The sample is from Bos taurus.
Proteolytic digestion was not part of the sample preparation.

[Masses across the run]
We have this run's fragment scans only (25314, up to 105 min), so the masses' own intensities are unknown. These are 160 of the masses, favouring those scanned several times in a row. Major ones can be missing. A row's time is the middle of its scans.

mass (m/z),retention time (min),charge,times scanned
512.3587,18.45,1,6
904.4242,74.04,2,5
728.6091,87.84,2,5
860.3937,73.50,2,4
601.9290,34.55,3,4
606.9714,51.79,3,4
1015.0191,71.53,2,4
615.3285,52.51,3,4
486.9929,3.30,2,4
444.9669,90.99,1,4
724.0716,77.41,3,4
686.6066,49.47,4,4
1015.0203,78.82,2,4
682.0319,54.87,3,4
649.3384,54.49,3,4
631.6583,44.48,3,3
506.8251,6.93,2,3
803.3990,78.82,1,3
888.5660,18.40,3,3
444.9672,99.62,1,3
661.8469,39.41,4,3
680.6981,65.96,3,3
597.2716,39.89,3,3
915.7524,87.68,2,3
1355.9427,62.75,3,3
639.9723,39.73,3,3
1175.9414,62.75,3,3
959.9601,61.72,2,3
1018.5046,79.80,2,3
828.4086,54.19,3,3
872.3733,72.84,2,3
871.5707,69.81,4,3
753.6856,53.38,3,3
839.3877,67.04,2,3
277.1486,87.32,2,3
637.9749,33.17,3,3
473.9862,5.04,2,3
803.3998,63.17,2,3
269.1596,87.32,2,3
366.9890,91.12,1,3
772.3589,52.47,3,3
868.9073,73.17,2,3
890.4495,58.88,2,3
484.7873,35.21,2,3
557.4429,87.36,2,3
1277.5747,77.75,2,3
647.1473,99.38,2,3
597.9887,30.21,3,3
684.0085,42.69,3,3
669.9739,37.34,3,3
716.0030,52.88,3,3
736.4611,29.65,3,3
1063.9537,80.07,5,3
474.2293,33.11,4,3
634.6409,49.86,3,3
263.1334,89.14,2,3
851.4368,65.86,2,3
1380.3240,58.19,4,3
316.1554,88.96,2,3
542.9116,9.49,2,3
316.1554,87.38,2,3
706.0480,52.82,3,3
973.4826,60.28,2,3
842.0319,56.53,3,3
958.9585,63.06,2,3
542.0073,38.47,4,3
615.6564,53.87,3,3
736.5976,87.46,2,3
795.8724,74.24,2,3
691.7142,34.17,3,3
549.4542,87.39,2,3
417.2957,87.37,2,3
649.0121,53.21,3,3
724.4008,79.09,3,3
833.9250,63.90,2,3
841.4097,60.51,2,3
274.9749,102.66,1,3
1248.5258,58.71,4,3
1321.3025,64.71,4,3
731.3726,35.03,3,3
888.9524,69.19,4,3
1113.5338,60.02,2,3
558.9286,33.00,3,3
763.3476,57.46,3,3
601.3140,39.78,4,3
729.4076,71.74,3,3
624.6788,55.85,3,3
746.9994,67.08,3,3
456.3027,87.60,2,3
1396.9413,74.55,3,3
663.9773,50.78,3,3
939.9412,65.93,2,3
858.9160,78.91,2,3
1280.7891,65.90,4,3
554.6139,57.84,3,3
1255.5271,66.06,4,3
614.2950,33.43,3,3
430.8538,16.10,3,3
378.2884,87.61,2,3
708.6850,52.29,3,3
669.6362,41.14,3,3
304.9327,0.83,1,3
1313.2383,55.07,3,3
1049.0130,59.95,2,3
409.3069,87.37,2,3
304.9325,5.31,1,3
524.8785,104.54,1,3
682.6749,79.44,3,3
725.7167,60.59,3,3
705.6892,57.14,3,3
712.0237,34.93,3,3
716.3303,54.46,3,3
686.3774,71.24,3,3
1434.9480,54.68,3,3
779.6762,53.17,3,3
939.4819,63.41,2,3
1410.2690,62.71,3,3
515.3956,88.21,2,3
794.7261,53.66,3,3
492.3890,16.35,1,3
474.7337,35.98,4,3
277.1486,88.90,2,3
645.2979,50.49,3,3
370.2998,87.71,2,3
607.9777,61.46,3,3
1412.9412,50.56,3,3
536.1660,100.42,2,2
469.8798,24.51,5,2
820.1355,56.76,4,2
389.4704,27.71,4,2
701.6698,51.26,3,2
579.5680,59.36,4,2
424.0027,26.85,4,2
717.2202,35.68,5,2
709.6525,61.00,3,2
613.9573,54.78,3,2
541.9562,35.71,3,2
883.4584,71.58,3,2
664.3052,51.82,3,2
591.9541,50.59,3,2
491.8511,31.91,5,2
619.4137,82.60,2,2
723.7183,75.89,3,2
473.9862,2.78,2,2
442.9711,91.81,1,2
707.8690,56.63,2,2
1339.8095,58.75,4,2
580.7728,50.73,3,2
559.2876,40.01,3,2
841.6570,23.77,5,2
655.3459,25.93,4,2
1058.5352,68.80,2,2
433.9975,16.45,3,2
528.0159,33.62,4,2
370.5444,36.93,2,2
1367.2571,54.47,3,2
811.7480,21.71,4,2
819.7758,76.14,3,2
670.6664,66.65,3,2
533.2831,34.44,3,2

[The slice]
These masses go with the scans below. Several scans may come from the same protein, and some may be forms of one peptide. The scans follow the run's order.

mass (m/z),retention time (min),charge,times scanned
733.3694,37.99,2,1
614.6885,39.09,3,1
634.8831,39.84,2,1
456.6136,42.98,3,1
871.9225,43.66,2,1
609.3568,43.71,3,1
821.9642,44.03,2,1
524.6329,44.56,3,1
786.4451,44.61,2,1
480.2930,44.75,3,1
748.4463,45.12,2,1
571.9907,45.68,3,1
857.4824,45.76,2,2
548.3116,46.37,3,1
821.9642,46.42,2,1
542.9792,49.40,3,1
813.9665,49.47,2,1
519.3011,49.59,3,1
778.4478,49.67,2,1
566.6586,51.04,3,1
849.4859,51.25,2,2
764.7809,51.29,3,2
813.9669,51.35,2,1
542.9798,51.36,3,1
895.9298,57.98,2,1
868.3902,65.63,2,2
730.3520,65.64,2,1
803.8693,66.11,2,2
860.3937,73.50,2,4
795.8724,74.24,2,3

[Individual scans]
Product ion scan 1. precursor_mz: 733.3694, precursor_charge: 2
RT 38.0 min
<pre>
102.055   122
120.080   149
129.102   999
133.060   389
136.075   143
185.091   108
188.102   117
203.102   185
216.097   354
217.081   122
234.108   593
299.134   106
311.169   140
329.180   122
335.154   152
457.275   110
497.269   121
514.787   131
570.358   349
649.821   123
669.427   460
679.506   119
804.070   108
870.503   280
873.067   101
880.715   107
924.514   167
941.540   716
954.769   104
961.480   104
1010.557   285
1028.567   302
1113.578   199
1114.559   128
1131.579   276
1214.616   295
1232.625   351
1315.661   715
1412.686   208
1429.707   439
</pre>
Leading candidate: NTLKIVSNASCTTN
Confidence: near certain
Source protein: Glyceraldehyde-3-phosphate dehydrogenase (GAPDH, P10096)
Peak labels: 941.540 is b9+ | 1315.661 is b13-H2O+ | 234.108 is y2+ | 669.427 is b6+ | 133.060 is y1+ | 216.097 is b2+ | 1232.625 is b12+ | 570.358 is b5+ | 1028.567 is b10+ | 1214.616 is b12-H2O+ | 1010.557 is b10-H2O+ | 870.503 is b8+ | 1131.579 is b11+ | 203.102 is int TT | 924.514 is b9-NH3+ | 335.154 is y3+ | 311.169 is b3-H2O+ | 514.787 is b10++ | 1114.559 is b11-NH3+ | 217.081 is y2-NH3+ | 329.180 is b3+ | 188.102 is a2+ | 457.275 is b4+ | 185.091 is int TT-H2O

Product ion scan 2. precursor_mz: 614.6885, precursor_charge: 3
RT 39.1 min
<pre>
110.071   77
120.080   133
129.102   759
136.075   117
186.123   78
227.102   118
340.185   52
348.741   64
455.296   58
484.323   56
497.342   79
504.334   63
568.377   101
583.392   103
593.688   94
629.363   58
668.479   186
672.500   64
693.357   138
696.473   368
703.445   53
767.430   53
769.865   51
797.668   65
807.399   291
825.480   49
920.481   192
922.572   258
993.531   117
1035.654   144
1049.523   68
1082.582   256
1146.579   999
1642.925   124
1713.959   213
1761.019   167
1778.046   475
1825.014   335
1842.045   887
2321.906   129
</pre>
Leading candidate: KAVGKVIPELNGKLTGM(ox)A
Confidence: near certain
Source protein: Glyceraldehyde-3-phosphate dehydrogenase (GAPDH, P10096)
Peak labels: 1146.579 is y11+ | 1842.045 is precursor+ | 696.473 is b7+ | 807.399 is y8+ | 922.572 is b9+ | 1082.582 is y11-CH4SO+ | 1713.959 is y17+ | 920.481 is y9+ | 668.479 is a7+ | 1035.654 is b10+ | 693.357 is y7+ | 1642.925 is y16+ | 583.392 is b6+ | 1049.523 is y10+ | 348.741 is b7++ | 629.363 is y7-CH4SO+ | 484.323 is b5+ | 340.185 is int IPE

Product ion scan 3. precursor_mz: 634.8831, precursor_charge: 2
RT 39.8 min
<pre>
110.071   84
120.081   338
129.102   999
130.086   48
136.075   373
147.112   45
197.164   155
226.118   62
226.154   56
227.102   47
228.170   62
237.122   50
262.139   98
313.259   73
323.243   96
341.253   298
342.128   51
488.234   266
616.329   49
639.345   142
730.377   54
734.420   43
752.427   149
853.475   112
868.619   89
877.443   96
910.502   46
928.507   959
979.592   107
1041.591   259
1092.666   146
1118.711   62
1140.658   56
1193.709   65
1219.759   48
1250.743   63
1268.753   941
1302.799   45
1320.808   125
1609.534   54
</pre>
Leading candidate: KVIPELNGKLTG
Confidence: near certain
Source protein: Glyceraldehyde-3-phosphate dehydrogenase (GAPDH, P10096)
Peak labels: 928.507 is y9+ | 1268.753 is precursor+ | 341.253 is b3+ | 1041.591 is y10+ | 1092.666 is b10+ | 639.345 is int PELNGK | 979.592 is b9+ | 323.243 is b3-H2O+ | 313.259 is a3+ | 228.170 is b2+ | 1140.658 is y11+ | 910.502 is y9-H2O+

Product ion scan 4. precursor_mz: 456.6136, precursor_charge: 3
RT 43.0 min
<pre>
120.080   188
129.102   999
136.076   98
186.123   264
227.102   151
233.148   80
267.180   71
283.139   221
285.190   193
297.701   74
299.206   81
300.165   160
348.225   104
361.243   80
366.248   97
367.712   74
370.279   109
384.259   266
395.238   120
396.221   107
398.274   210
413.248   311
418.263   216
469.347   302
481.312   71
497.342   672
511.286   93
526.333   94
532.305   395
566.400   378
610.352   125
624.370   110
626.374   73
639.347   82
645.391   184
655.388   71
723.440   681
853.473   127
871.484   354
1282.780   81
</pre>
Leading candidate: VGKVIPELNGKLT
Confidence: near certain
Source protein: Glyceraldehyde-3-phosphate dehydrogenase (GAPDH, P10096)
Peak labels: 129.102 is a2+ | 723.440 is b7+ | 497.342 is b5+ | 532.305 is y5+ | 871.484 is y8+ | 413.248 is int LNGK | 469.347 is a5+ | 384.259 is b4+ | 186.123 is int GK | 418.263 is y4+ | 398.274 is int GKVI | 285.190 is b3+ | 645.391 is y6+ | 300.165 is int NGK | 227.102 is int PE | 853.473 is y8-H2O+ | 366.248 is b4-H2O+ | 639.347 is int PELNGK | 299.206 is int GKL | 361.243 is y3+ | 233.148 is y2+ | 297.701 is b6++ | 267.180 is b3-H2O+

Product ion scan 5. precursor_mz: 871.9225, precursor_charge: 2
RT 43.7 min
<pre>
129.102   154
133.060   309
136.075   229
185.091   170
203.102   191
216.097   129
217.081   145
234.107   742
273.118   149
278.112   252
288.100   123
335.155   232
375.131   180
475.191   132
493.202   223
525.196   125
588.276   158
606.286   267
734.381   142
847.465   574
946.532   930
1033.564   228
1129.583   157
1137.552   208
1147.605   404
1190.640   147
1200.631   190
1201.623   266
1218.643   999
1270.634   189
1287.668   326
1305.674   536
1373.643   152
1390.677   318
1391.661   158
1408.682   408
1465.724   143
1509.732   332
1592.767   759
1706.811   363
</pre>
Relative to scan 1, this peptide measures about 277.11 Da heavier. The peaks in common include scan 1's y1+, y2+ and y3+. Shifted by that mass: that scan's b2+ to 493.202 (b4+ here), b3+ to 606.286 (b5+ here), b4+ to 734.381 (b6+ here), b5+ to 847.465 (b7+ here), b6+ to 946.532 (b8+ here).
Leading candidate: YNNTLKIVSNASCTTN
Confidence: near certain
Source protein: Glyceraldehyde-3-phosphate dehydrogenase (GAPDH, P10096)
Peak labels: 1218.643 is b11+ | 946.532 is b8+ | 1592.767 is b15-H2O+ | 234.107 is y2+ | 847.465 is b7+ | 1305.674 is b12+ | 1408.682 is b13+ | 1147.605 is b10+ | 1509.732 is b14+ | 1287.668 is b12-H2O+ | 1390.677 is b13-H2O+ | 133.060 is y1+ | 606.286 is b5+ | 1201.623 is b11-NH3+ | 278.112 is b2+ | 335.155 is y3+ | 136.075 is Y immonium | 1033.564 is b9+ | 493.202 is b4+ | 1137.552 is y11+ | 203.102 is int TT | 1200.631 is b11-H2O+ | 375.131 is b3-NH3+ | 185.091 is int TT-H2O | 1391.661 is b13-NH3+ | 588.276 is b5-H2O+ | 273.118 is int SNA | 1190.640 is a11+ | 217.081 is y2-NH3+ | 1465.724 is y14+ | 734.381 is b6+ | 475.191 is b4-H2O+ | 216.097 is y2-H2O+ | 525.196 is y5+

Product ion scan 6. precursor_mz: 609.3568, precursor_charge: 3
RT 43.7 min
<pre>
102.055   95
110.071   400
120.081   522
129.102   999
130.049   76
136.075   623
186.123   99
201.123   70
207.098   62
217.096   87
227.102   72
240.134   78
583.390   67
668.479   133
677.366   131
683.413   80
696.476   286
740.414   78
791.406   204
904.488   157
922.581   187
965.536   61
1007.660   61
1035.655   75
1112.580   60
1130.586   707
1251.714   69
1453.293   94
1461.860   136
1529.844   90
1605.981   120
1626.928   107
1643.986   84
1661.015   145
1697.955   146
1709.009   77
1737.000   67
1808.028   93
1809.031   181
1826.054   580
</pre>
Compared with scan 2, this peptide measures about 16.00 Da lighter. The peaks in common include scan 2's b6+, b7+, b9+ and b10+. Shifted by that mass: scan 2's y7+ to 677.366, y8+ to 791.406, y9+ to 904.488, y11+ to 1130.586, y16+ to 1626.928.
Leading candidate: KAVGKVIPELNGKLTGMA
Confidence: near certain
Source protein: Glyceraldehyde-3-phosphate dehydrogenase (GAPDH, P10096)
Peak labels: 1130.586 is y11+ | 1826.054 is precursor+ | 696.476 is b7+ | 791.406 is y8+ | 922.581 is b9+ | 904.488 is y9+ | 1697.955 is y17+ | 668.479 is a7+ | 677.366 is y7+ | 1605.981 is b16+ | 1626.928 is y16+ | 102.055 is E immonium | 1709.009 is a17+ | 1035.655 is b10+ | 583.390 is b6+ | 1737.000 is b17+ | 1007.660 is a10+ | 1112.580 is y11-H2O+

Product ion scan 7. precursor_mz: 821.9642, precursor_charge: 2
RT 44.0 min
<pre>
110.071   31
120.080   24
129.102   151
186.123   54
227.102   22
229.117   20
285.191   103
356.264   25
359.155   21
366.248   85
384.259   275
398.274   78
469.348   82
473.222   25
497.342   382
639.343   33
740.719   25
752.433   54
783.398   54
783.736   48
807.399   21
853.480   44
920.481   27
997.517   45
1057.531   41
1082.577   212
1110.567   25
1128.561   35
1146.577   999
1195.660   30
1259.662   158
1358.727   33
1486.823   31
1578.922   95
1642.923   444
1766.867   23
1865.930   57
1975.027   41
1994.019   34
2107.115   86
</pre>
Relative to scan 2, the neutral mass is about 199.13 Da lighter. The peaks in common include scan 2's y8+, y9+ and y11+. Moved by the same mass: that scan's b5+ to 285.191 (b3+ here), b6+ to 384.259 (b4+ here), b7+ to 497.342 (b5+ here).
Leading candidate: VGKVIPELNGKLTGM(ox)A
Confidence: very likely
Source protein: Glyceraldehyde-3-phosphate dehydrogenase (GAPDH, P10096)
Peak labels: 1146.577 is y11+ | 497.342 is b5+ | 384.259 is b4+ | 1082.577 is y11-CH4SO+ | 1259.662 is y12+ | 129.102 is a2+ | 285.191 is b3+ | 366.248 is b4-H2O+ | 469.348 is a5+ | 398.274 is int GKVI | 186.123 is int GK | 1128.561 is y11-H2O+ | 1358.727 is y13+ | 639.343 is int PELNGK | 1486.823 is y14+ | 1195.660 is y12-CH4SO+ | 920.481 is y9+ | 356.264 is a4+ | 227.102 is int PE | 807.399 is y8+

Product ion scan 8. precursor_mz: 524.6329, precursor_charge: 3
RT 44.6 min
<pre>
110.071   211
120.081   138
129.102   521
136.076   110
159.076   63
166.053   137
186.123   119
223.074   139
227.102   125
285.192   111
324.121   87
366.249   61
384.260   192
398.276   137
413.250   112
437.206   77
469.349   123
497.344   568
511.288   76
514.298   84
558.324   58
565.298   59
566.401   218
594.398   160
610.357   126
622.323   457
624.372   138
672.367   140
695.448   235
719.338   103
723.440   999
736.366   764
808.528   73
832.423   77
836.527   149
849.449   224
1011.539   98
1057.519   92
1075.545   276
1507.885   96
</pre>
Compared with scan 7, this peptide measures about 71.04 Da lighter. The peaks in common include that scan's b3+, b4+ and b5+. Shifted by that mass: that scan's y8+ to 736.366 (y7+ here), y9+ to 849.449 (y8+ here), y11+ to 1075.545 (y10+ here).
Leading candidate: VGKVIPELNGKLTGM(ox)
Confidence: near certain
Source protein: Glyceraldehyde-3-phosphate dehydrogenase (GAPDH, P10096)
Peak labels: 723.440 is b7+ | 736.366 is y7+ | 497.344 is b5+ | 129.102 is a2+ | 622.323 is y6+ | 1075.545 is y10+ | 695.448 is a7+ | 849.449 is y8+ | 566.401 is a6+ | 384.260 is b4+ | 594.398 is b6+ | 836.527 is b8+ | 672.367 is y7-CH4SO+ | 223.074 is y2+ | 398.276 is int GKVI | 166.053 is y1+ | 227.102 is int PE | 469.349 is a5+ | 186.123 is int GK | 413.250 is int LNGK | 285.192 is b3+ | 719.338 is y7-NH3+ | 324.121 is y3+ | 832.423 is y8-NH3+ | 437.206 is y4+ | 808.528 is a8+ | 159.076 is y2-CH4SO+ | 366.249 is b4-H2O+ | 565.298 is y5+ | 558.324 is y6-CH4SO+

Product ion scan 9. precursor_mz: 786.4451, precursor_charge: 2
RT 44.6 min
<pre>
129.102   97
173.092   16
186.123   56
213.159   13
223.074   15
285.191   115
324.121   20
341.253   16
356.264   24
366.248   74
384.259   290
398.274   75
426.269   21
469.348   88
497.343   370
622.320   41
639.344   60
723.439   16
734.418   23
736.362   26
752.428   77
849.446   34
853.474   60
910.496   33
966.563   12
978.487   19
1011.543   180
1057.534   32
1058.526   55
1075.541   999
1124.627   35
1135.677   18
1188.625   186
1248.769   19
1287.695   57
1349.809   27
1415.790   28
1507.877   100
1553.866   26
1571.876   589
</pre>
The same neutral mass as scan 8, at another charge and at about the same time. Recurring here: that scan's b5+, b7+, y2+, y3+, y6+, y7+, y8+ and y10+.
Leading candidate: VGKVIPELNGKLTGM(ox)
Confidence: near certain
Source protein: Glyceraldehyde-3-phosphate dehydrogenase (GAPDH, P10096)
Peak labels: 1075.541 is y10+ | 1571.876 is precursor+ | 497.343 is b5+ | 384.259 is b4+ | 1188.625 is y11+ | 1011.543 is y10-CH4SO+ | 285.191 is b3+ | 129.102 is a2+ | 469.348 is a5+ | 398.274 is int GKVI | 366.248 is b4-H2O+ | 639.344 is int PELNGK | 1287.695 is y12+ | 186.123 is int GK | 622.320 is y6+ | 1124.627 is y11-CH4SO+ | 849.446 is y8+ | 1057.534 is y10-H2O+ | 1415.790 is y13+ | 1349.809 is b13+ | 736.362 is y7+ | 356.264 is a4+ | 324.121 is y3+ | 1248.769 is b12+ | 978.487 is y9+ | 1135.677 is b11+ | 723.439 is b7+ | 341.253 is int KVI | 223.074 is y2+ | 213.159 is int VI

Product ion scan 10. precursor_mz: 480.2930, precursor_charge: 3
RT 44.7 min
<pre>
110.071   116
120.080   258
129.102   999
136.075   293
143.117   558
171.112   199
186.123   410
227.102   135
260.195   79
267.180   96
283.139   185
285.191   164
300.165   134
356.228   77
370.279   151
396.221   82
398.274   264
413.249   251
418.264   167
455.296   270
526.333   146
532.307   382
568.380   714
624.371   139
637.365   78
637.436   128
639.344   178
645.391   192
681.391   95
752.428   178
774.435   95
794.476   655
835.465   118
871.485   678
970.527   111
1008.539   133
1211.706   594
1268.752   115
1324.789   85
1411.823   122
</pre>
Relative to scan 4, the neutral mass is about 71.04 Da heavier. The peaks in common include scan 4's y4+, y5+, y6+ and y8+. Moved by the same mass: that scan's b3+ to 356.228 (b4+ here), b4+ to 455.296 (b5+ here), b5+ to 568.380 (b6+ here), b7+ to 794.476 (b8+ here).
Leading candidate: AVGKVIPELNGKLT
Confidence: near certain
Source protein: Glyceraldehyde-3-phosphate dehydrogenase (GAPDH, P10096)
Peak labels: 568.380 is b6+ | 871.485 is y8+ | 794.476 is b8+ | 143.117 is a2+ | 186.123 is int GK | 532.307 is y5+ | 455.296 is b5+ | 398.274 is int GKVI | 413.249 is int LNGK | 171.112 is b2+ | 645.391 is y6+ | 639.344 is int PELNGK | 418.264 is y4+ | 285.191 is int VGK | 227.102 is int PE | 300.165 is int NGK | 1268.752 is y12+ | 774.435 is y7+ | 356.228 is b4+

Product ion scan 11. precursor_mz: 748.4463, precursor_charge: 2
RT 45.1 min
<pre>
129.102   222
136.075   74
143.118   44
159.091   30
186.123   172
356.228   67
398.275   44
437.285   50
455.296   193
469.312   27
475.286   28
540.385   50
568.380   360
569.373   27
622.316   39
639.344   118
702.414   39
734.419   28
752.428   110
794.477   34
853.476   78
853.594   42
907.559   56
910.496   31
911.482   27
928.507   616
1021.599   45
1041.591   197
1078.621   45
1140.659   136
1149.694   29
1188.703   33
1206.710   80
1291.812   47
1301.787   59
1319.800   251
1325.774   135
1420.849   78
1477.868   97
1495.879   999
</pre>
Compared with scan 10, the neutral mass is about 57.02 Da heavier. Recurring here: that scan's b4+, b5+, b6+ and b8+. Shifted by that mass: scan 10's y4+ to 475.286 (y5+ here), y6+ to 702.414 (y7+ here), y8+ to 928.507 (y9+ here), y12+ to 1325.774 (y13+ here).
Leading candidate: AVGKVIPELNGKLTG
Confidence: near certain
Source protein: Glyceraldehyde-3-phosphate dehydrogenase (GAPDH, P10096)
Peak labels: 1495.879 is precursor+ | 928.507 is y9+ | 568.380 is b6+ | 1319.800 is b13+ | 1041.591 is y10+ | 455.296 is b5+ | 186.123 is int GK | 1140.659 is y11+ | 1325.774 is y13+ | 639.344 is int PELNGK | 1206.710 is b12+ | 1420.849 is b14+ | 356.228 is b4+ | 1301.787 is b13-H2O+ | 907.559 is b9+ | 540.385 is a6+ | 437.285 is b5-H2O+ | 1291.812 is a13+ | 1021.599 is b10+ | 1078.621 is b11+ | 398.275 is int GKVI | 143.118 is a2+ | 702.414 is y7+ | 794.477 is b8+ | 1188.703 is b12-H2O+ | 910.496 is y9-H2O+ | 475.286 is y5+ | 911.482 is y9-NH3+

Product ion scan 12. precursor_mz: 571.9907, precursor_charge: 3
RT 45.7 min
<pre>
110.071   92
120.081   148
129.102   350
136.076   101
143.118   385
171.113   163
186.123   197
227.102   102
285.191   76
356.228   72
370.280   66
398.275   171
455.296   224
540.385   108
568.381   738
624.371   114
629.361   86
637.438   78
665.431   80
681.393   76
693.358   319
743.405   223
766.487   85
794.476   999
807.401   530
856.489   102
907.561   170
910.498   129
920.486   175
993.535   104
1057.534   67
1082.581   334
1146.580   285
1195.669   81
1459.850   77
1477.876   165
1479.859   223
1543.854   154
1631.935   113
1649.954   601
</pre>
Relative to scan 7, the neutral mass is about 71.04 Da heavier. Recurring here: that scan's y8+, y9+ and y11+. Moved by the same mass: scan 7's b3+ to 356.228 (b4+ here), b4+ to 455.296 (b5+ here), b5+ to 568.381 (b6+ here).
Leading candidate: AVGKVIPELNGKLTGM(ox)A
Confidence: near certain
Source protein: Glyceraldehyde-3-phosphate dehydrogenase (GAPDH, P10096)
Peak labels: 794.476 is b8+ | 568.381 is b6+ | 807.401 is y8+ | 143.118 is a2+ | 1082.581 is y11-CH4SO+ | 693.358 is y7+ | 1146.580 is y11+ | 455.296 is b5+ | 1479.859 is y15-CH4SO+ | 743.405 is y8-CH4SO+ | 186.123 is int GK | 920.486 is y9+ | 398.275 is int GKVI | 907.561 is b9+ | 1477.876 is b15+ | 171.113 is b2+ | 1543.854 is y15+ | 540.385 is a6+ | 856.489 is y9-CH4SO+ | 227.102 is int PE | 629.361 is y7-CH4SO+ | 1195.669 is y12-CH4SO+ | 665.431 is b7+ | 637.438 is a7+ | 1459.850 is b15-H2O+ | 285.191 is int VGK | 356.228 is b4+

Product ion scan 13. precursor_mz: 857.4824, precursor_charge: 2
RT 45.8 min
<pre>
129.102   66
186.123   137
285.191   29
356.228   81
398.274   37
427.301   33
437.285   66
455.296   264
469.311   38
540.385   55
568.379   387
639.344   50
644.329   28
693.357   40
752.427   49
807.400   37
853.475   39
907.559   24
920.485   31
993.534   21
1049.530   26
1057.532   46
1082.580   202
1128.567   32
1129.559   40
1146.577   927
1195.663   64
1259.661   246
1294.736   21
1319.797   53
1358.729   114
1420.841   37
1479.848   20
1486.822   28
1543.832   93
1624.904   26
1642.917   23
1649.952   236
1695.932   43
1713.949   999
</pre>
Same neutral mass as scan 12, at another charge and at about the same time. The peaks in common include that scan's b5+, b6+, b9+, y7+, y8+, y9+, y11+ and y15+.
Leading candidate: AVGKVIPELNGKLTGM(ox)A
Confidence: near certain
Source protein: Glyceraldehyde-3-phosphate dehydrogenase (GAPDH, P10096)
Peak labels: 1713.949 is precursor+ | 1146.577 is y11+ | 568.379 is b6+ | 455.296 is b5+ | 1259.661 is y12+ | 1082.580 is y11-CH4SO+ | 186.123 is int GK | 1358.729 is y13+ | 1543.832 is y15+ | 356.228 is b4+ | 437.285 is b5-H2O+ | 1195.663 is y12-CH4SO+ | 540.385 is a6+ | 1319.797 is b13+ | 639.344 is int PELNGK | 1129.559 is y11-NH3+ | 693.357 is y7+ | 1420.841 is b14+ | 398.274 is int GKVI | 807.400 is y8+ | 427.301 is a5+ | 1128.567 is y11-H2O+ | 920.485 is y9+ | 285.191 is int VGK | 1486.822 is y14+ | 1624.904 is b16+ | 1049.530 is y10+ | 907.559 is b9+ | 1642.917 is y16+ | 1294.736 is y13-CH4SO+ | 1479.848 is y15-CH4SO+

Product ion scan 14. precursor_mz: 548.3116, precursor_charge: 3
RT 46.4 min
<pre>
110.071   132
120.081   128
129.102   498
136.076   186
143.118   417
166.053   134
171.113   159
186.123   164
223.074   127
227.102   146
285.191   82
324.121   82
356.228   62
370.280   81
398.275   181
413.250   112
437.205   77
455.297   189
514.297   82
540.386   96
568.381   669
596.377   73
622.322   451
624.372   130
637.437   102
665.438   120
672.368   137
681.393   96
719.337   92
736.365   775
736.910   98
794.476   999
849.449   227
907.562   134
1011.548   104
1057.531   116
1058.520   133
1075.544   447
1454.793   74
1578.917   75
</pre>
Against scan 8, the neutral mass is about 71.04 Da heavier. Shared peaks include that scan's y1+, y2+, y3+, y4+, y6+, y7+, y8+ and y10+. Shifted by that mass: scan 8's b3+ to 356.228 (b4+ here), b4+ to 455.297 (b5+ here), b5+ to 568.381 (b6+ here), b6+ to 665.438 (b7+ here), b7+ to 794.476 (b8+ here).
Leading candidate: AVGKVIPELNGKLTGM(ox)
Confidence: near certain
Source protein: Glyceraldehyde-3-phosphate dehydrogenase (GAPDH, P10096)
Peak labels: 794.476 is b8+ | 736.365 is y7+ | 568.381 is b6+ | 622.322 is y6+ | 1075.544 is y10+ | 143.118 is a2+ | 849.449 is y8+ | 455.297 is b5+ | 398.275 is int GKVI | 186.123 is int GK | 171.113 is b2+ | 227.102 is int PE | 672.368 is y7-CH4SO+ | 907.562 is b9+ | 166.053 is y1+ | 1058.520 is y10-NH3+ | 223.074 is y2+ | 665.438 is b7+ | 1057.531 is y10-H2O+ | 413.250 is int LNGK | 1011.548 is y10-CH4SO+ | 637.437 is a7+ | 736.910 is y14++ | 540.386 is a6+ | 719.337 is y7-NH3+ | 324.121 is y3+ | 285.191 is int VGK | 437.205 is y4+ | 1454.793 is y14-H2O+ | 356.228 is b4+

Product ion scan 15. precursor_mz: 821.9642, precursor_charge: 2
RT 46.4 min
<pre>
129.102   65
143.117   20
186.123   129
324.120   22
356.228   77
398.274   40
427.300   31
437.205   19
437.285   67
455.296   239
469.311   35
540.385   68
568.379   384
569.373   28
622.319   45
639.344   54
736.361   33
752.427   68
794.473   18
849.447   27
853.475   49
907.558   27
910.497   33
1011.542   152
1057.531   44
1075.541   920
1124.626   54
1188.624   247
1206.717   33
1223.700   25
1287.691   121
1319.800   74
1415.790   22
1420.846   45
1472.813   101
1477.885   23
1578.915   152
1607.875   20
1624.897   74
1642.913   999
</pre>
Same neutral mass as scan 14, at another charge and at about the same time. Recurring here: scan 14's b8+, b9+, y3+, y4+, y6+, y7+, y8+ and y10+.
Leading candidate: AVGKVIPELNGKLTGM(ox)
Confidence: near certain
Source protein: Glyceraldehyde-3-phosphate dehydrogenase (GAPDH, P10096)
Peak labels: 1642.913 is precursor+ | 1075.541 is y10+ | 568.379 is b6+ | 1188.624 is y11+ | 455.296 is b5+ | 1011.542 is y10-CH4SO+ | 186.123 is int GK | 1287.691 is y12+ | 1472.813 is y14+ | 356.228 is b4+ | 1319.800 is b13+ | 540.385 is a6+ | 437.285 is b5-H2O+ | 639.344 is int PELNGK | 1124.626 is y11-CH4SO+ | 622.319 is y6+ | 1420.846 is b14+ | 1057.531 is y10-H2O+ | 398.274 is int GKVI | 1206.717 is b12+ | 736.361 is y7+ | 427.300 is a5+ | 907.558 is b9+ | 849.447 is y8+ | 1223.700 is y12-CH4SO+ | 1415.790 is y13+ | 324.120 is y3+ | 143.117 is a2+ | 437.205 is y4+ | 794.473 is b8+

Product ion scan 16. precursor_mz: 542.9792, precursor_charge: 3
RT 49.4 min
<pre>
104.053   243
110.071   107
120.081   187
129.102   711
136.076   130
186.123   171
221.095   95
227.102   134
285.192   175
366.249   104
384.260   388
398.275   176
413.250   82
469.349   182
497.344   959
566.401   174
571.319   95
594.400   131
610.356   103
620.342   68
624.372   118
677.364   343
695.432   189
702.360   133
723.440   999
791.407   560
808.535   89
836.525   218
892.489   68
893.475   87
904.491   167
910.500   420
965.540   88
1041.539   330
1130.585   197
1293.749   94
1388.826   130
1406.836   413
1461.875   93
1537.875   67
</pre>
Compared with scan 7, this peptide measures about 16.00 Da lighter. Recurring here: that scan's b3+, b4+ and b5+. Shifted by that mass: that scan's y8+ to 791.407, y9+ to 904.491, y11+ to 1130.585.
Leading candidate: VGKVIPELNGKLTGMA
Confidence: near certain
Source protein: Glyceraldehyde-3-phosphate dehydrogenase (GAPDH, P10096)
Peak labels: 723.440 is b7+ | 497.344 is b5+ | 129.102 is a2+ | 791.407 is y8+ | 1406.836 is b14+ | 384.260 is b4+ | 677.364 is y7+ | 104.053 is M immonium | 836.525 is b8+ | 1130.585 is y11+ | 469.349 is a5+ | 398.275 is int GKVI | 285.192 is b3+ | 566.401 is a6+ | 186.123 is int GK | 904.491 is y9+ | 227.102 is int PE | 594.400 is b6+ | 1388.826 is b14-H2O+ | 366.249 is b4-H2O+ | 221.095 is y2+ | 413.250 is int LNGK | 620.342 is y6+ | 1537.875 is b15+

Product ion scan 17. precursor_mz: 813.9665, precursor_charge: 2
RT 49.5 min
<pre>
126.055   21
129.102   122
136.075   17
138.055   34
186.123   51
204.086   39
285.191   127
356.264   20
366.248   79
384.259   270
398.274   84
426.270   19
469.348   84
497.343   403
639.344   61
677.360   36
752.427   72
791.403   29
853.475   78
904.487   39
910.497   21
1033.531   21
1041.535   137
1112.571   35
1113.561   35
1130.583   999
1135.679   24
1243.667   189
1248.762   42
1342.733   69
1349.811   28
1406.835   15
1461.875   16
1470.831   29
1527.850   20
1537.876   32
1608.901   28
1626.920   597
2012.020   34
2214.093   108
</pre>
The same neutral mass as scan 16, at another charge and at about the same time. Shared peaks include scan 16's b4+, b5+, b14+, b15+, y7+, y8+, y9+ and y11+.
Leading candidate: VGKVIPELNGKLTGMA
Confidence: near certain
Source protein: Glyceraldehyde-3-phosphate dehydrogenase (GAPDH, P10096)
Peak labels: 1130.583 is y11+ | 1626.920 is precursor+ | 497.343 is b5+ | 384.259 is b4+ | 1243.667 is y12+ | 285.191 is b3+ | 129.102 is a2+ | 398.274 is int GKVI | 469.348 is a5+ | 366.248 is b4-H2O+ | 1342.733 is y13+ | 639.344 is int PELNGK | 186.123 is int GK | 1248.762 is b12+ | 904.487 is y9+ | 677.360 is y7+ | 1112.571 is y11-H2O+ | 1113.561 is y11-NH3+ | 1537.876 is b15+ | 791.403 is y8+ | 1470.831 is y14+ | 1349.811 is b13+ | 1135.679 is b11+ | 1033.531 is y10+ | 356.264 is a4+ | 1527.850 is y15+ | 1406.835 is b14+

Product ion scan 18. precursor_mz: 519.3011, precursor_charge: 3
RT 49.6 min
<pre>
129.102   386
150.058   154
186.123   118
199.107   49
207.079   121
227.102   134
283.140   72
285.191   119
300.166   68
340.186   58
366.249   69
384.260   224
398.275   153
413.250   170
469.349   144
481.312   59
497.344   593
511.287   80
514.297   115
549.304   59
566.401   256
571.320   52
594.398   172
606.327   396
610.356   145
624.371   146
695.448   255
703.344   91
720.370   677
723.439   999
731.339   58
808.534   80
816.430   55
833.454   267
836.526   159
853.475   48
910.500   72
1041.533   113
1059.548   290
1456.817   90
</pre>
Compared with scan 9, this peptide measures about 15.99 Da lighter. Recurring here: that scan's b3+, b4+, b5+ and b7+. Shifted by that mass: scan 9's y2+ to 207.079, y6+ to 606.327, y7+ to 720.370, y8+ to 833.454, y10+ to 1059.548.
Leading candidate: VGKVIPELNGKLTGM
Confidence: near certain
Source protein: Glyceraldehyde-3-phosphate dehydrogenase (GAPDH, P10096)
Peak labels: 723.439 is b7+ | 720.370 is y7+ | 497.344 is b5+ | 606.327 is y6+ | 129.102 is a2+ | 1059.548 is y10+ | 833.454 is y8+ | 566.401 is a6+ | 695.448 is a7+ | 384.260 is b4+ | 594.398 is b6+ | 413.250 is int LNGK | 836.526 is b8+ | 150.058 is y1+ | 398.275 is int GKVI | 469.349 is a5+ | 227.102 is int PE | 207.079 is y2+ | 285.191 is b3+ | 186.123 is int GK | 1041.533 is y10-H2O+ | 703.344 is y7-NH3+ | 1456.817 is y14+ | 366.249 is b4-H2O+ | 300.166 is int NGK | 549.304 is y5+ | 340.186 is int IPE | 816.430 is y8-NH3+ | 199.107 is int PE-CO

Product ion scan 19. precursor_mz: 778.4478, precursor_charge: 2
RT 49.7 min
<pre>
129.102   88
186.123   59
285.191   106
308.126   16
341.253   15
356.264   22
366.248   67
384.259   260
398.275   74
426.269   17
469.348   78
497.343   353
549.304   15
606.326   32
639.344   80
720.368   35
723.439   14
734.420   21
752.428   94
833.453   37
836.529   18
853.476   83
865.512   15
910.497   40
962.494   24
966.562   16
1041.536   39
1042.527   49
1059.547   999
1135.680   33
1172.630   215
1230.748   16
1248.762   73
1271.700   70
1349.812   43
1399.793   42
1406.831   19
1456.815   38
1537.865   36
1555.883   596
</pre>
Same neutral mass as scan 18, at another charge and at about the same time. Shared peaks include scan 18's b7+, b8+, y5+, y6+, y7+, y8+, y10+ and y14+.
Leading candidate: VGKVIPELNGKLTGM
Confidence: near certain
Source protein: Glyceraldehyde-3-phosphate dehydrogenase (GAPDH, P10096)
Peak labels: 1059.547 is y10+ | 1555.883 is precursor+ | 497.343 is b5+ | 384.259 is b4+ | 1172.630 is y11+ | 285.191 is b3+ | 129.102 is a2+ | 639.344 is int PELNGK | 469.348 is a5+ | 398.275 is int GKVI | 1248.762 is b12+ | 1271.700 is y12+ | 366.248 is b4-H2O+ | 186.123 is int GK | 1042.527 is y10-NH3+ | 1349.812 is b13+ | 1399.793 is y13+ | 1041.536 is y10-H2O+ | 1456.815 is y14+ | 833.453 is y8+ | 720.368 is y7+ | 1135.680 is b11+ | 606.326 is y6+ | 962.494 is y9+ | 356.264 is a4+ | 1406.831 is b14+ | 836.529 is b8+ | 308.126 is y3+ | 1230.748 is b12-H2O+ | 549.304 is y5+ | 341.253 is int KVI | 723.439 is b7+

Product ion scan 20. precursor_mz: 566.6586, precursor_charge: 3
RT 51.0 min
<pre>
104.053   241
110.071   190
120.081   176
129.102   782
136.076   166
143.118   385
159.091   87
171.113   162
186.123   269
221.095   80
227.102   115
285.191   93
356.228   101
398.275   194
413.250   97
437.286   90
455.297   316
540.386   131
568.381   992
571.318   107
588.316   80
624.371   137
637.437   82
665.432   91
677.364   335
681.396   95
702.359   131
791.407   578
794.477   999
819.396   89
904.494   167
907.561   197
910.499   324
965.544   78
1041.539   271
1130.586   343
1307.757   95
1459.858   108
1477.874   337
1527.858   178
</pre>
Against scan 13, the neutral mass is about 16.00 Da lighter. The peaks in common include scan 13's b4+, b5+, b6+ and b9+. Shifted by that mass: that scan's y7+ to 677.364, y8+ to 791.407, y9+ to 904.494, y11+ to 1130.586, y15+ to 1527.858.
Leading candidate: AVGKVIPELNGKLTGMA
Confidence: near certain
Source protein: Glyceraldehyde-3-phosphate dehydrogenase (GAPDH, P10096)
Peak labels: 794.477 is b8+ | 568.381 is b6+ | 791.407 is y8+ | 143.118 is a2+ | 1130.586 is y11+ | 1477.874 is b15+ | 677.364 is y7+ | 455.297 is b5+ | 186.123 is int GK | 104.053 is M immonium | 907.561 is b9+ | 398.275 is int GKVI | 1527.858 is y15+ | 904.494 is y9+ | 171.113 is b2+ | 540.386 is a6+ | 227.102 is int PE | 1459.858 is b15-H2O+ | 356.228 is b4+ | 413.250 is int LNGK | 285.191 is int VGK | 665.432 is b7+ | 437.286 is b5-H2O+ | 637.437 is a7+ | 221.095 is y2+

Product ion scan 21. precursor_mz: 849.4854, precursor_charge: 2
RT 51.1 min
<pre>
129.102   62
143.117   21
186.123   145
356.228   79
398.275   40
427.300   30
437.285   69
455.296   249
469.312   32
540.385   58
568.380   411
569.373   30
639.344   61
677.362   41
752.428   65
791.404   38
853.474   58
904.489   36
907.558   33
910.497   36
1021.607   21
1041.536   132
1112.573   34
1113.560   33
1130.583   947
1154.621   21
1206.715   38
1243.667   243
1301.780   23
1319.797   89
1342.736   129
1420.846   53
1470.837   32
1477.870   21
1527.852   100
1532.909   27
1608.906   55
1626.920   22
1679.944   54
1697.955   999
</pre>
Same neutral mass as scan 20, in a different charge state and at about the same time. The peaks in common include that scan's b6+, b9+, b15+, y7+, y8+, y9+, y11+ and y15+.
Leading candidate: AVGKVIPELNGKLTGMA
Confidence: near certain
Source protein: Glyceraldehyde-3-phosphate dehydrogenase (GAPDH, P10096)
Peak labels: 1697.955 is precursor+ | 1130.583 is y11+ | 568.380 is b6+ | 455.296 is b5+ | 1243.667 is y12+ | 186.123 is int GK | 1342.736 is y13+ | 1527.852 is y15+ | 1319.797 is b13+ | 356.228 is b4+ | 437.285 is b5-H2O+ | 639.344 is int PELNGK | 540.385 is a6+ | 1608.906 is b16+ | 1420.846 is b14+ | 677.362 is y7+ | 398.275 is int GKVI | 1206.715 is b12+ | 791.404 is y8+ | 904.489 is y9+ | 1112.573 is y11-H2O+ | 1113.560 is y11-NH3+ | 907.558 is b9+ | 1470.837 is y14+ | 427.300 is a5+ | 1301.780 is b13-H2O+ | 1626.920 is y16+ | 1477.870 is b15+ | 1021.607 is b10+ | 143.117 is a2+

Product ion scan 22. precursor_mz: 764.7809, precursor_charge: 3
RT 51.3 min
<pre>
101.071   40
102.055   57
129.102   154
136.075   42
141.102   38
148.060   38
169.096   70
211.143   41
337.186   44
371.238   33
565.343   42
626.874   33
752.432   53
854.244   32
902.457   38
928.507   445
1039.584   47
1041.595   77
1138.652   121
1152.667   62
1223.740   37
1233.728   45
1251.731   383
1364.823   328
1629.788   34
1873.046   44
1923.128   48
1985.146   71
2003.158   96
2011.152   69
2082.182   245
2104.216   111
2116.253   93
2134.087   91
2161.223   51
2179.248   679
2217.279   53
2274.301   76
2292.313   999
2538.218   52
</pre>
Relative to scan 11, the neutral mass is about 796.44 Da heavier. Shared peaks include scan 11's y9+ and y10+. Moved by the same mass: scan 11's b4+ to 1152.667 (b13+ here), b5+ to 1251.731 (b14+ here), b6+ to 1364.823 (b15+ here), b12+ to 2003.158 (b21+ here), b13+ to 2116.253 (b22+ here).
Leading candidate: IPASTGAAKAVGKVIPELNGKLTG
Confidence: very likely
Source protein: Glyceraldehyde-3-phosphate dehydrogenase (GAPDH, P10096)
Peak labels: 2292.313 is precursor+ | 2179.248 is y23+ | 928.507 is y9+ | 1251.731 is b14+ | 1364.823 is b15+ | 2082.182 is y22+ | 2003.158 is b21+ | 2116.253 is b22+ | 1041.595 is y10+ | 1985.146 is b21-H2O+ | 169.096 is int PA | 2011.152 is y21+ | 1152.667 is b13+ | 102.055 is E immonium | 2217.279 is b23+ | 2161.223 is y23-H2O+ | 1233.728 is b14-H2O+ | 211.143 is b2+ | 141.102 is int PA-CO | 1223.740 is a14+

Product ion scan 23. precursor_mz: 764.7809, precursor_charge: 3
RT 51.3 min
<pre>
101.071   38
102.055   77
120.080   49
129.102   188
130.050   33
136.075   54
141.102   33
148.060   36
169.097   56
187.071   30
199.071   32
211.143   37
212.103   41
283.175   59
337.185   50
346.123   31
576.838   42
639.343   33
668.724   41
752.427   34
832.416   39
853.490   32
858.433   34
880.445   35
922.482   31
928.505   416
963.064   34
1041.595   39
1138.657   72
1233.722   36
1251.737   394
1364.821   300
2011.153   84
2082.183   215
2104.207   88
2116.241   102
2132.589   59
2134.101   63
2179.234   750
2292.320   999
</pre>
Same precursor as scan 22 and at about the same time. Recurring here: scan 22's b14+, b15+, b22+, y9+, y10+, y21+, y22+ and y23+.
Leading candidate: IPASTGAAKAVGKVIPELNGKLTG
Confidence: very likely
Source protein: Glyceraldehyde-3-phosphate dehydrogenase (GAPDH, P10096)
Peak labels: 2292.320 is precursor+ | 2179.234 is y23+ | 928.505 is y9+ | 1251.737 is b14+ | 1364.821 is b15+ | 2082.183 is y22+ | 2116.241 is b22+ | 2011.153 is y21+ | 102.055 is E immonium | 169.097 is int PA | 576.838 is b13++ | 1041.595 is y10+ | 211.143 is b2+ | 1233.722 is b14-H2O+ | 639.343 is int PELNGK | 141.102 is int PA-CO

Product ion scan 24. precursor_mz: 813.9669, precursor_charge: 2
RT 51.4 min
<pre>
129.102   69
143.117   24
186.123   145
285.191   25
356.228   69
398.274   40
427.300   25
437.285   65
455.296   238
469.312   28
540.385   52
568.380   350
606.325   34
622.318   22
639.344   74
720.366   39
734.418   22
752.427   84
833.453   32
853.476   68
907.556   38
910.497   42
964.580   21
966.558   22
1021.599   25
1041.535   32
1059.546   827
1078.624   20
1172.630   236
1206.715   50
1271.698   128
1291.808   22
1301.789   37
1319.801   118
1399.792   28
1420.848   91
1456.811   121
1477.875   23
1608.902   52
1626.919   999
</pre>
Compared with scan 14, this peptide measures about 15.99 Da lighter. Shared peaks include scan 14's b4+, b5+, b6+ and b9+. Moved by the same mass: that scan's y6+ to 606.325, y7+ to 720.366, y8+ to 833.453, y10+ to 1059.546.
Leading candidate: AVGKVIPELNGKLTGM
Confidence: near certain
Source protein: Glyceraldehyde-3-phosphate dehydrogenase (GAPDH, P10096)
Peak labels: 1626.919 is precursor+ | 1059.546 is y10+ | 568.380 is b6+ | 455.296 is b5+ | 1172.630 is y11+ | 186.123 is int GK | 1271.698 is y12+ | 1456.811 is y14+ | 1319.801 is b13+ | 1420.848 is b14+ | 639.344 is int PELNGK | 356.228 is b4+ | 437.285 is b5-H2O+ | 540.385 is a6+ | 1206.715 is b12+ | 398.274 is int GKVI | 720.366 is y7+ | 907.556 is b9+ | 1301.789 is b13-H2O+ | 606.325 is y6+ | 1041.535 is y10-H2O+ | 833.453 is y8+ | 1399.792 is y13+ | 1021.599 is b10+ | 285.191 is int VGK | 427.300 is a5+ | 143.117 is a2+ | 1477.875 is b15+ | 1291.808 is a13+ | 1078.624 is b11+

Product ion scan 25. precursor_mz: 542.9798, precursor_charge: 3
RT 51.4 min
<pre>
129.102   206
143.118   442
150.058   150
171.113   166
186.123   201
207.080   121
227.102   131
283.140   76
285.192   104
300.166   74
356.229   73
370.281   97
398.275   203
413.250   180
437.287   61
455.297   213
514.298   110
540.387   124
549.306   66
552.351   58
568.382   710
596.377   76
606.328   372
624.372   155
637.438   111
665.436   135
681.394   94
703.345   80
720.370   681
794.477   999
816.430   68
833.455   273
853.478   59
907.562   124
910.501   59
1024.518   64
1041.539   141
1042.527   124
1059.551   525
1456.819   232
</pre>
The same neutral mass as scan 24, in a different charge state and at about the same time. Recurring here: that scan's b5+, b6+, b9+, y6+, y7+, y8+, y10+ and y14+.
Leading candidate: AVGKVIPELNGKLTGM
Confidence: near certain
Source protein: Glyceraldehyde-3-phosphate dehydrogenase (GAPDH, P10096)
Peak labels: 794.477 is b8+ | 568.382 is b6+ | 720.370 is y7+ | 1059.551 is y10+ | 143.118 is a2+ | 606.328 is y6+ | 833.455 is y8+ | 1456.819 is y14+ | 455.297 is b5+ | 398.275 is int GKVI | 186.123 is int GK | 413.250 is int LNGK | 171.113 is b2+ | 150.058 is y1+ | 1041.539 is y10-H2O+ | 665.436 is b7+ | 227.102 is int PE | 540.387 is a6+ | 907.562 is b9+ | 1042.527 is y10-NH3+ | 207.080 is y2+ | 637.438 is a7+ | 285.192 is int VGK | 703.345 is y7-NH3+ | 300.166 is int NGK | 356.229 is b4+ | 816.430 is y8-NH3+ | 549.306 is y5+ | 437.287 is b5-H2O+

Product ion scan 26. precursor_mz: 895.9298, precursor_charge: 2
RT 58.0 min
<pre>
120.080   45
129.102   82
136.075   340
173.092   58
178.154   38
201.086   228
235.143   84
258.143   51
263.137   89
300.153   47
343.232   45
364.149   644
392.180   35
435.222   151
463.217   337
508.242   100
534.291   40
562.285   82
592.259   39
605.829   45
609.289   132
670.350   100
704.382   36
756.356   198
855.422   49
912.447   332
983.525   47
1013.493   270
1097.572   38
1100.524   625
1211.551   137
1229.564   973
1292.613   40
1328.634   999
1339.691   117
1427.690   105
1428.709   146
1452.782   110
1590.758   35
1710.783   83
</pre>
Leading candidate: AEYVVESTGVFTTMEK
Confidence: near certain
Source protein: Glyceraldehyde-3-phosphate dehydrogenase (GAPDH, P10096)
Peak labels: 1328.634 is y12+ | 1229.564 is y11+ | 364.149 is b3+ | 1100.524 is y10+ | 136.075 is Y immonium | 463.217 is b4+ | 912.447 is y8+ | 1013.493 is y9+ | 201.086 is b2+ | 756.356 is y6+ | 435.222 is a4+ | 1211.551 is y11-H2O+ | 609.289 is y5+ | 1427.690 is y13+ | 508.242 is y4+ | 263.137 is int YV | 235.143 is int YV-CO | 562.285 is b5+ | 129.102 is y1-H2O+ | 173.092 is a2+ | 258.143 is y2-H2O+ | 855.422 is y7+ | 120.080 is F immonium | 534.291 is a5+ | 592.259 is y5-NH3+ | 1590.758 is y14+ | 392.180 is int EYV
Probably co-isolated: SEAAINRQINLELYAS, charge 2, m/z 896.47; its peaks: 983.525 is b9+ | 1097.572 is b10+ | 1339.691 is b12+ | 1452.782 is b13+

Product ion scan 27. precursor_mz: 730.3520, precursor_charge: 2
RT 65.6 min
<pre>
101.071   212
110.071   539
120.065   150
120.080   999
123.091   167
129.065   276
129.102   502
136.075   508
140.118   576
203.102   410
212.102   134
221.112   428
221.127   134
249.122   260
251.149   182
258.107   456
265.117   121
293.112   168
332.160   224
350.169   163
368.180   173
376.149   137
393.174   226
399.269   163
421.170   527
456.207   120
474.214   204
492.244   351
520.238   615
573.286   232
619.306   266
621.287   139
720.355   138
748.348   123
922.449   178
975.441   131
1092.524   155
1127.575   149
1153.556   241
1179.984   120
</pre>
Leading candidate: GAEYVVESTGVFTT
Confidence: near certain
Source protein: Glyceraldehyde-3-phosphate dehydrogenase (GAPDH, P10096)
Peak labels: 120.080 is F immonium | 520.238 is b5+ | 421.170 is b4+ | 136.075 is Y immonium | 258.107 is b3+ | 221.112 is y2+ | 203.102 is y2-H2O+ | 492.244 is a5+ | 129.065 is b2+ | 619.306 is b6+ | 249.122 is int FT | 393.174 is a4+ | 101.071 is a2+ | 922.449 is y9-H2O+ | 368.180 is y3+ | 293.112 is int EY | 350.169 is y3-H2O+ | 1092.524 is b11+ | 120.065 is y1+ | 720.355 is a7+ | 221.127 is int FT-CO | 975.441 is b10-H2O+ | 748.348 is b7+ | 265.117 is int EY-CO

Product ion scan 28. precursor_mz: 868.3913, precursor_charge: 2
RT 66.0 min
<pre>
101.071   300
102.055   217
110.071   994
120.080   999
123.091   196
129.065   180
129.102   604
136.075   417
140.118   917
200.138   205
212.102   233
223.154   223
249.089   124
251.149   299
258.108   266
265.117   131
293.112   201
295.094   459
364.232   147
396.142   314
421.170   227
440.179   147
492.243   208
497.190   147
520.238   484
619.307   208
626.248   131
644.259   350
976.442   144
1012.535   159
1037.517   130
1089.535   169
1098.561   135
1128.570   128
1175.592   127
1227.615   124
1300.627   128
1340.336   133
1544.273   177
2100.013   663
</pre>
Against scan 27, the neutral mass is about 276.08 Da heavier. Shared peaks include scan 27's b2+, b3+, b4+, b5+ and b6+. Shifted by that mass: scan 27's y1+ to 396.142 (y3+ here), y2+ to 497.190 (y4+ here), y3+ to 644.259 (y5+ here).
Leading candidate: GAEYVVESTGVFTTM(ox)E
Confidence: near certain
Source protein: Glyceraldehyde-3-phosphate dehydrogenase (GAPDH, P10096)
Peak labels: 120.080 is F immonium | 520.238 is b5+ | 295.094 is y2+ | 136.075 is Y immonium | 644.259 is y5+ | 396.142 is y3+ | 101.071 is a2+ | 258.108 is b3+ | 421.170 is b4+ | 102.055 is E immonium | 619.307 is b6+ | 492.243 is a5+ | 129.065 is b2+ | 497.190 is y4+ | 626.248 is y5-H2O+

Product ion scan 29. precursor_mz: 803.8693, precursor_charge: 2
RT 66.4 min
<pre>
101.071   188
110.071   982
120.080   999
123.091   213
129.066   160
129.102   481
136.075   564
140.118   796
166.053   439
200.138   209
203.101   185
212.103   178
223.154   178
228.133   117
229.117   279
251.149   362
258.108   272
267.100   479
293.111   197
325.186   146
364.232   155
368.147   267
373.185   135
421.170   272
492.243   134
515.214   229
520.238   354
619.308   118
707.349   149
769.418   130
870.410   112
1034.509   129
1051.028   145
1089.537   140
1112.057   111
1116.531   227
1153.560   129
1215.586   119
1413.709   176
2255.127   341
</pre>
Compared with scan 28, the neutral mass is about 129.04 Da lighter. Recurring here: scan 28's b2+, b3+, b4+, b5+ and b6+. Shifted by that mass: that scan's y2+ to 166.053 (y1+ here), y3+ to 267.100 (y2+ here), y4+ to 368.147 (y3+ here), y5+ to 515.214 (y4+ here).
Leading candidate: GAEYVVESTGVFTTM(ox)
Confidence: near certain
Source protein: Glyceraldehyde-3-phosphate dehydrogenase (GAPDH, P10096)
Peak labels: 120.080 is F immonium | 136.075 is Y immonium | 267.100 is y2+ | 166.053 is y1+ | 520.238 is b5+ | 258.108 is b3+ | 421.170 is b4+ | 368.147 is y3+ | 515.214 is y4+ | 101.071 is a2+ | 203.101 is y2-CH4SO+ | 129.066 is b2+ | 492.243 is a5+ | 619.308 is b6+

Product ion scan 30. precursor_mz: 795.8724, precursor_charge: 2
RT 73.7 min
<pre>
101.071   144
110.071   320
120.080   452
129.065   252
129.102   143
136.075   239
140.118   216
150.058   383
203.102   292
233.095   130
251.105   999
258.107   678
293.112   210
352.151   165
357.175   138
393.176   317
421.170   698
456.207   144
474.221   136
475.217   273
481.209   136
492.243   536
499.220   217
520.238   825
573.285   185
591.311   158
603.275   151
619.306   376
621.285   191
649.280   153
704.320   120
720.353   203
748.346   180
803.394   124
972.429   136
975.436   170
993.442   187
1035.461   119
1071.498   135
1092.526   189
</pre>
Compared with scan 29, this peptide measures about 15.99 Da lighter. Shared peaks include that scan's b2+, b3+, b4+, b5+ and b6+. Moved by the same mass: scan 29's y1+ to 150.058, y2+ to 251.105, y3+ to 352.151, y4+ to 499.220.
Leading candidate: GAEYVVESTGVFTTM
Confidence: near certain
Source protein: Glyceraldehyde-3-phosphate dehydrogenase (GAPDH, P10096)
Peak labels: 251.105 is y2+ | 520.238 is b5+ | 421.170 is b4+ | 258.107 is b3+ | 492.243 is a5+ | 120.080 is F immonium | 150.058 is y1+ | 619.306 is b6+ | 393.176 is a4+ | 203.102 is int TT | 129.065 is b2+ | 136.075 is Y immonium | 499.220 is y4+ | 293.112 is int EY | 720.353 is a7+ | 1092.526 is b11+ | 993.442 is b10+ | 748.346 is b7+ | 975.436 is b10-H2O+ | 352.151 is y3+ | 591.311 is a6+ | 101.071 is a2+ | 481.209 is y4-H2O+ | 972.429 is y9+ | 1071.498 is y10+ | 233.095 is y2-H2O+

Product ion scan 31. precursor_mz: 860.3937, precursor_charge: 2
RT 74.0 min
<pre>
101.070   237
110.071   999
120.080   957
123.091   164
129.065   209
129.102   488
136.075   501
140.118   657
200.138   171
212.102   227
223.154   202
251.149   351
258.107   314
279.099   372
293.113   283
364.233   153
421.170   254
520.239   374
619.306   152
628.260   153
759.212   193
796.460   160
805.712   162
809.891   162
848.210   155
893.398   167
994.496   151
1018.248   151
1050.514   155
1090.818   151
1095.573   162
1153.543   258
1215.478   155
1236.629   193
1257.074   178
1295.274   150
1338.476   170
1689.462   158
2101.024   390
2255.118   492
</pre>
Compared with scan 28, this peptide measures about 16.00 Da lighter. Shared peaks include that scan's b2+, b3+, b4+, b5+ and b6+. Shifted by that mass: scan 28's y2+ to 279.099, y5+ to 628.260.
Leading candidate: GAEYVVESTGVFTTME
Confidence: very likely
Source protein: Glyceraldehyde-3-phosphate dehydrogenase (GAPDH, P10096)
Peak labels: 120.080 is F immonium | 136.075 is Y immonium | 520.239 is b5+ | 279.099 is y2+ | 258.107 is b3+ | 421.170 is b4+ | 101.070 is a2+ | 129.065 is b2+ | 628.260 is y5+ | 619.306 is b6+

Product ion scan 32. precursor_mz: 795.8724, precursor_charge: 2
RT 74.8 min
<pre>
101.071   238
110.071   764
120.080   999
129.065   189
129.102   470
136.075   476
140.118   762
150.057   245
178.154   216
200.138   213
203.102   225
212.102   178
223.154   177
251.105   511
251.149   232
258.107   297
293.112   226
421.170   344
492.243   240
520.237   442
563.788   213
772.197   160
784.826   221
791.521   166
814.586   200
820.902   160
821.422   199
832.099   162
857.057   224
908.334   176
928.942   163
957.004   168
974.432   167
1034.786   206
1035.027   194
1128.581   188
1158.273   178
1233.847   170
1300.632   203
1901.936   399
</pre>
Same precursor as scan 30. The peaks in common include that scan's b2+, b3+, b4+, b5+, y1+ and y2+.
Leading candidate: GAEYVVESTGVFTTM
Confidence: very likely
Source protein: Glyceraldehyde-3-phosphate dehydrogenase (GAPDH, P10096)
Peak labels: 120.080 is F immonium | 251.105 is y2+ | 136.075 is Y immonium | 520.237 is b5+ | 421.170 is b4+ | 258.107 is b3+ | 150.057 is y1+ | 492.243 is a5+ | 101.071 is a2+ | 129.065 is b2+

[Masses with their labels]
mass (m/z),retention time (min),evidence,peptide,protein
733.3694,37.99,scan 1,NTLKIVSNASCTTN,GAPDH
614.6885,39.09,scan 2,KAVGKVIPELNGKLTGM(ox)A,GAPDH
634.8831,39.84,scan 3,KVIPELNGKLTG,GAPDH
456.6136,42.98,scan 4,VGKVIPELNGKLT,GAPDH
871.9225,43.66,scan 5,YNNTLKIVSNASCTTN,GAPDH
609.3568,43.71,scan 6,KAVGKVIPELNGKLTGMA,GAPDH
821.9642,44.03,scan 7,VGKVIPELNGKLTGM(ox)A,GAPDH
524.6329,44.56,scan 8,VGKVIPELNGKLTGM(ox),GAPDH
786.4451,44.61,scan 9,VGKVIPELNGKLTGM(ox),GAPDH
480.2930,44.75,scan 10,AVGKVIPELNGKLT,GAPDH
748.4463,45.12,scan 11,AVGKVIPELNGKLTG,GAPDH
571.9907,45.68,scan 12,AVGKVIPELNGKLTGM(ox)A,GAPDH
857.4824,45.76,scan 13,AVGKVIPELNGKLTGM(ox)A,GAPDH
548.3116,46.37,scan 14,AVGKVIPELNGKLTGM(ox),GAPDH
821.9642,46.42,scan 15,AVGKVIPELNGKLTGM(ox),GAPDH
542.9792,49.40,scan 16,VGKVIPELNGKLTGMA,GAPDH
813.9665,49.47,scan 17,VGKVIPELNGKLTGMA,GAPDH
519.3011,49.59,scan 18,VGKVIPELNGKLTGM,GAPDH
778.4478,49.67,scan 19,VGKVIPELNGKLTGM,GAPDH
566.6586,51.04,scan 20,AVGKVIPELNGKLTGMA,GAPDH
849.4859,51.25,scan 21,AVGKVIPELNGKLTGMA,GAPDH
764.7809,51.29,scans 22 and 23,IPASTGAAKAVGKVIPELNGKLTG,GAPDH
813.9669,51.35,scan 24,AVGKVIPELNGKLTGM,GAPDH
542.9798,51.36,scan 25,AVGKVIPELNGKLTGM,GAPDH
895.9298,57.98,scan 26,AEYVVESTGVFTTMEK,GAPDH
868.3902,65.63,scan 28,GAEYVVESTGVFTTM(ox)E,GAPDH
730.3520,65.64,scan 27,GAEYVVESTGVFTT,GAPDH
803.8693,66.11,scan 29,GAEYVVESTGVFTTM(ox),GAPDH
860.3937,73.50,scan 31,GAEYVVESTGVFTTME,GAPDH
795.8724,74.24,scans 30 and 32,GAEYVVESTGVFTTM,GAPDH

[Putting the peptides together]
- Scans 1, 2, 3, 4, 5, 6, 7, 8, 9, 10, 11, 12, 13, 14, 15, 16, 17, 18, 19, 20, 21, 22, 23, 24, 25, 26, 27, 28, 29, 30, 31 and 32: 16 peptides of Glyceraldehyde-3-phosphate dehydrogenase (GAPDH, P10096). These scans cover residues 89-105, 138-153 and 205-230 of its 333 residues.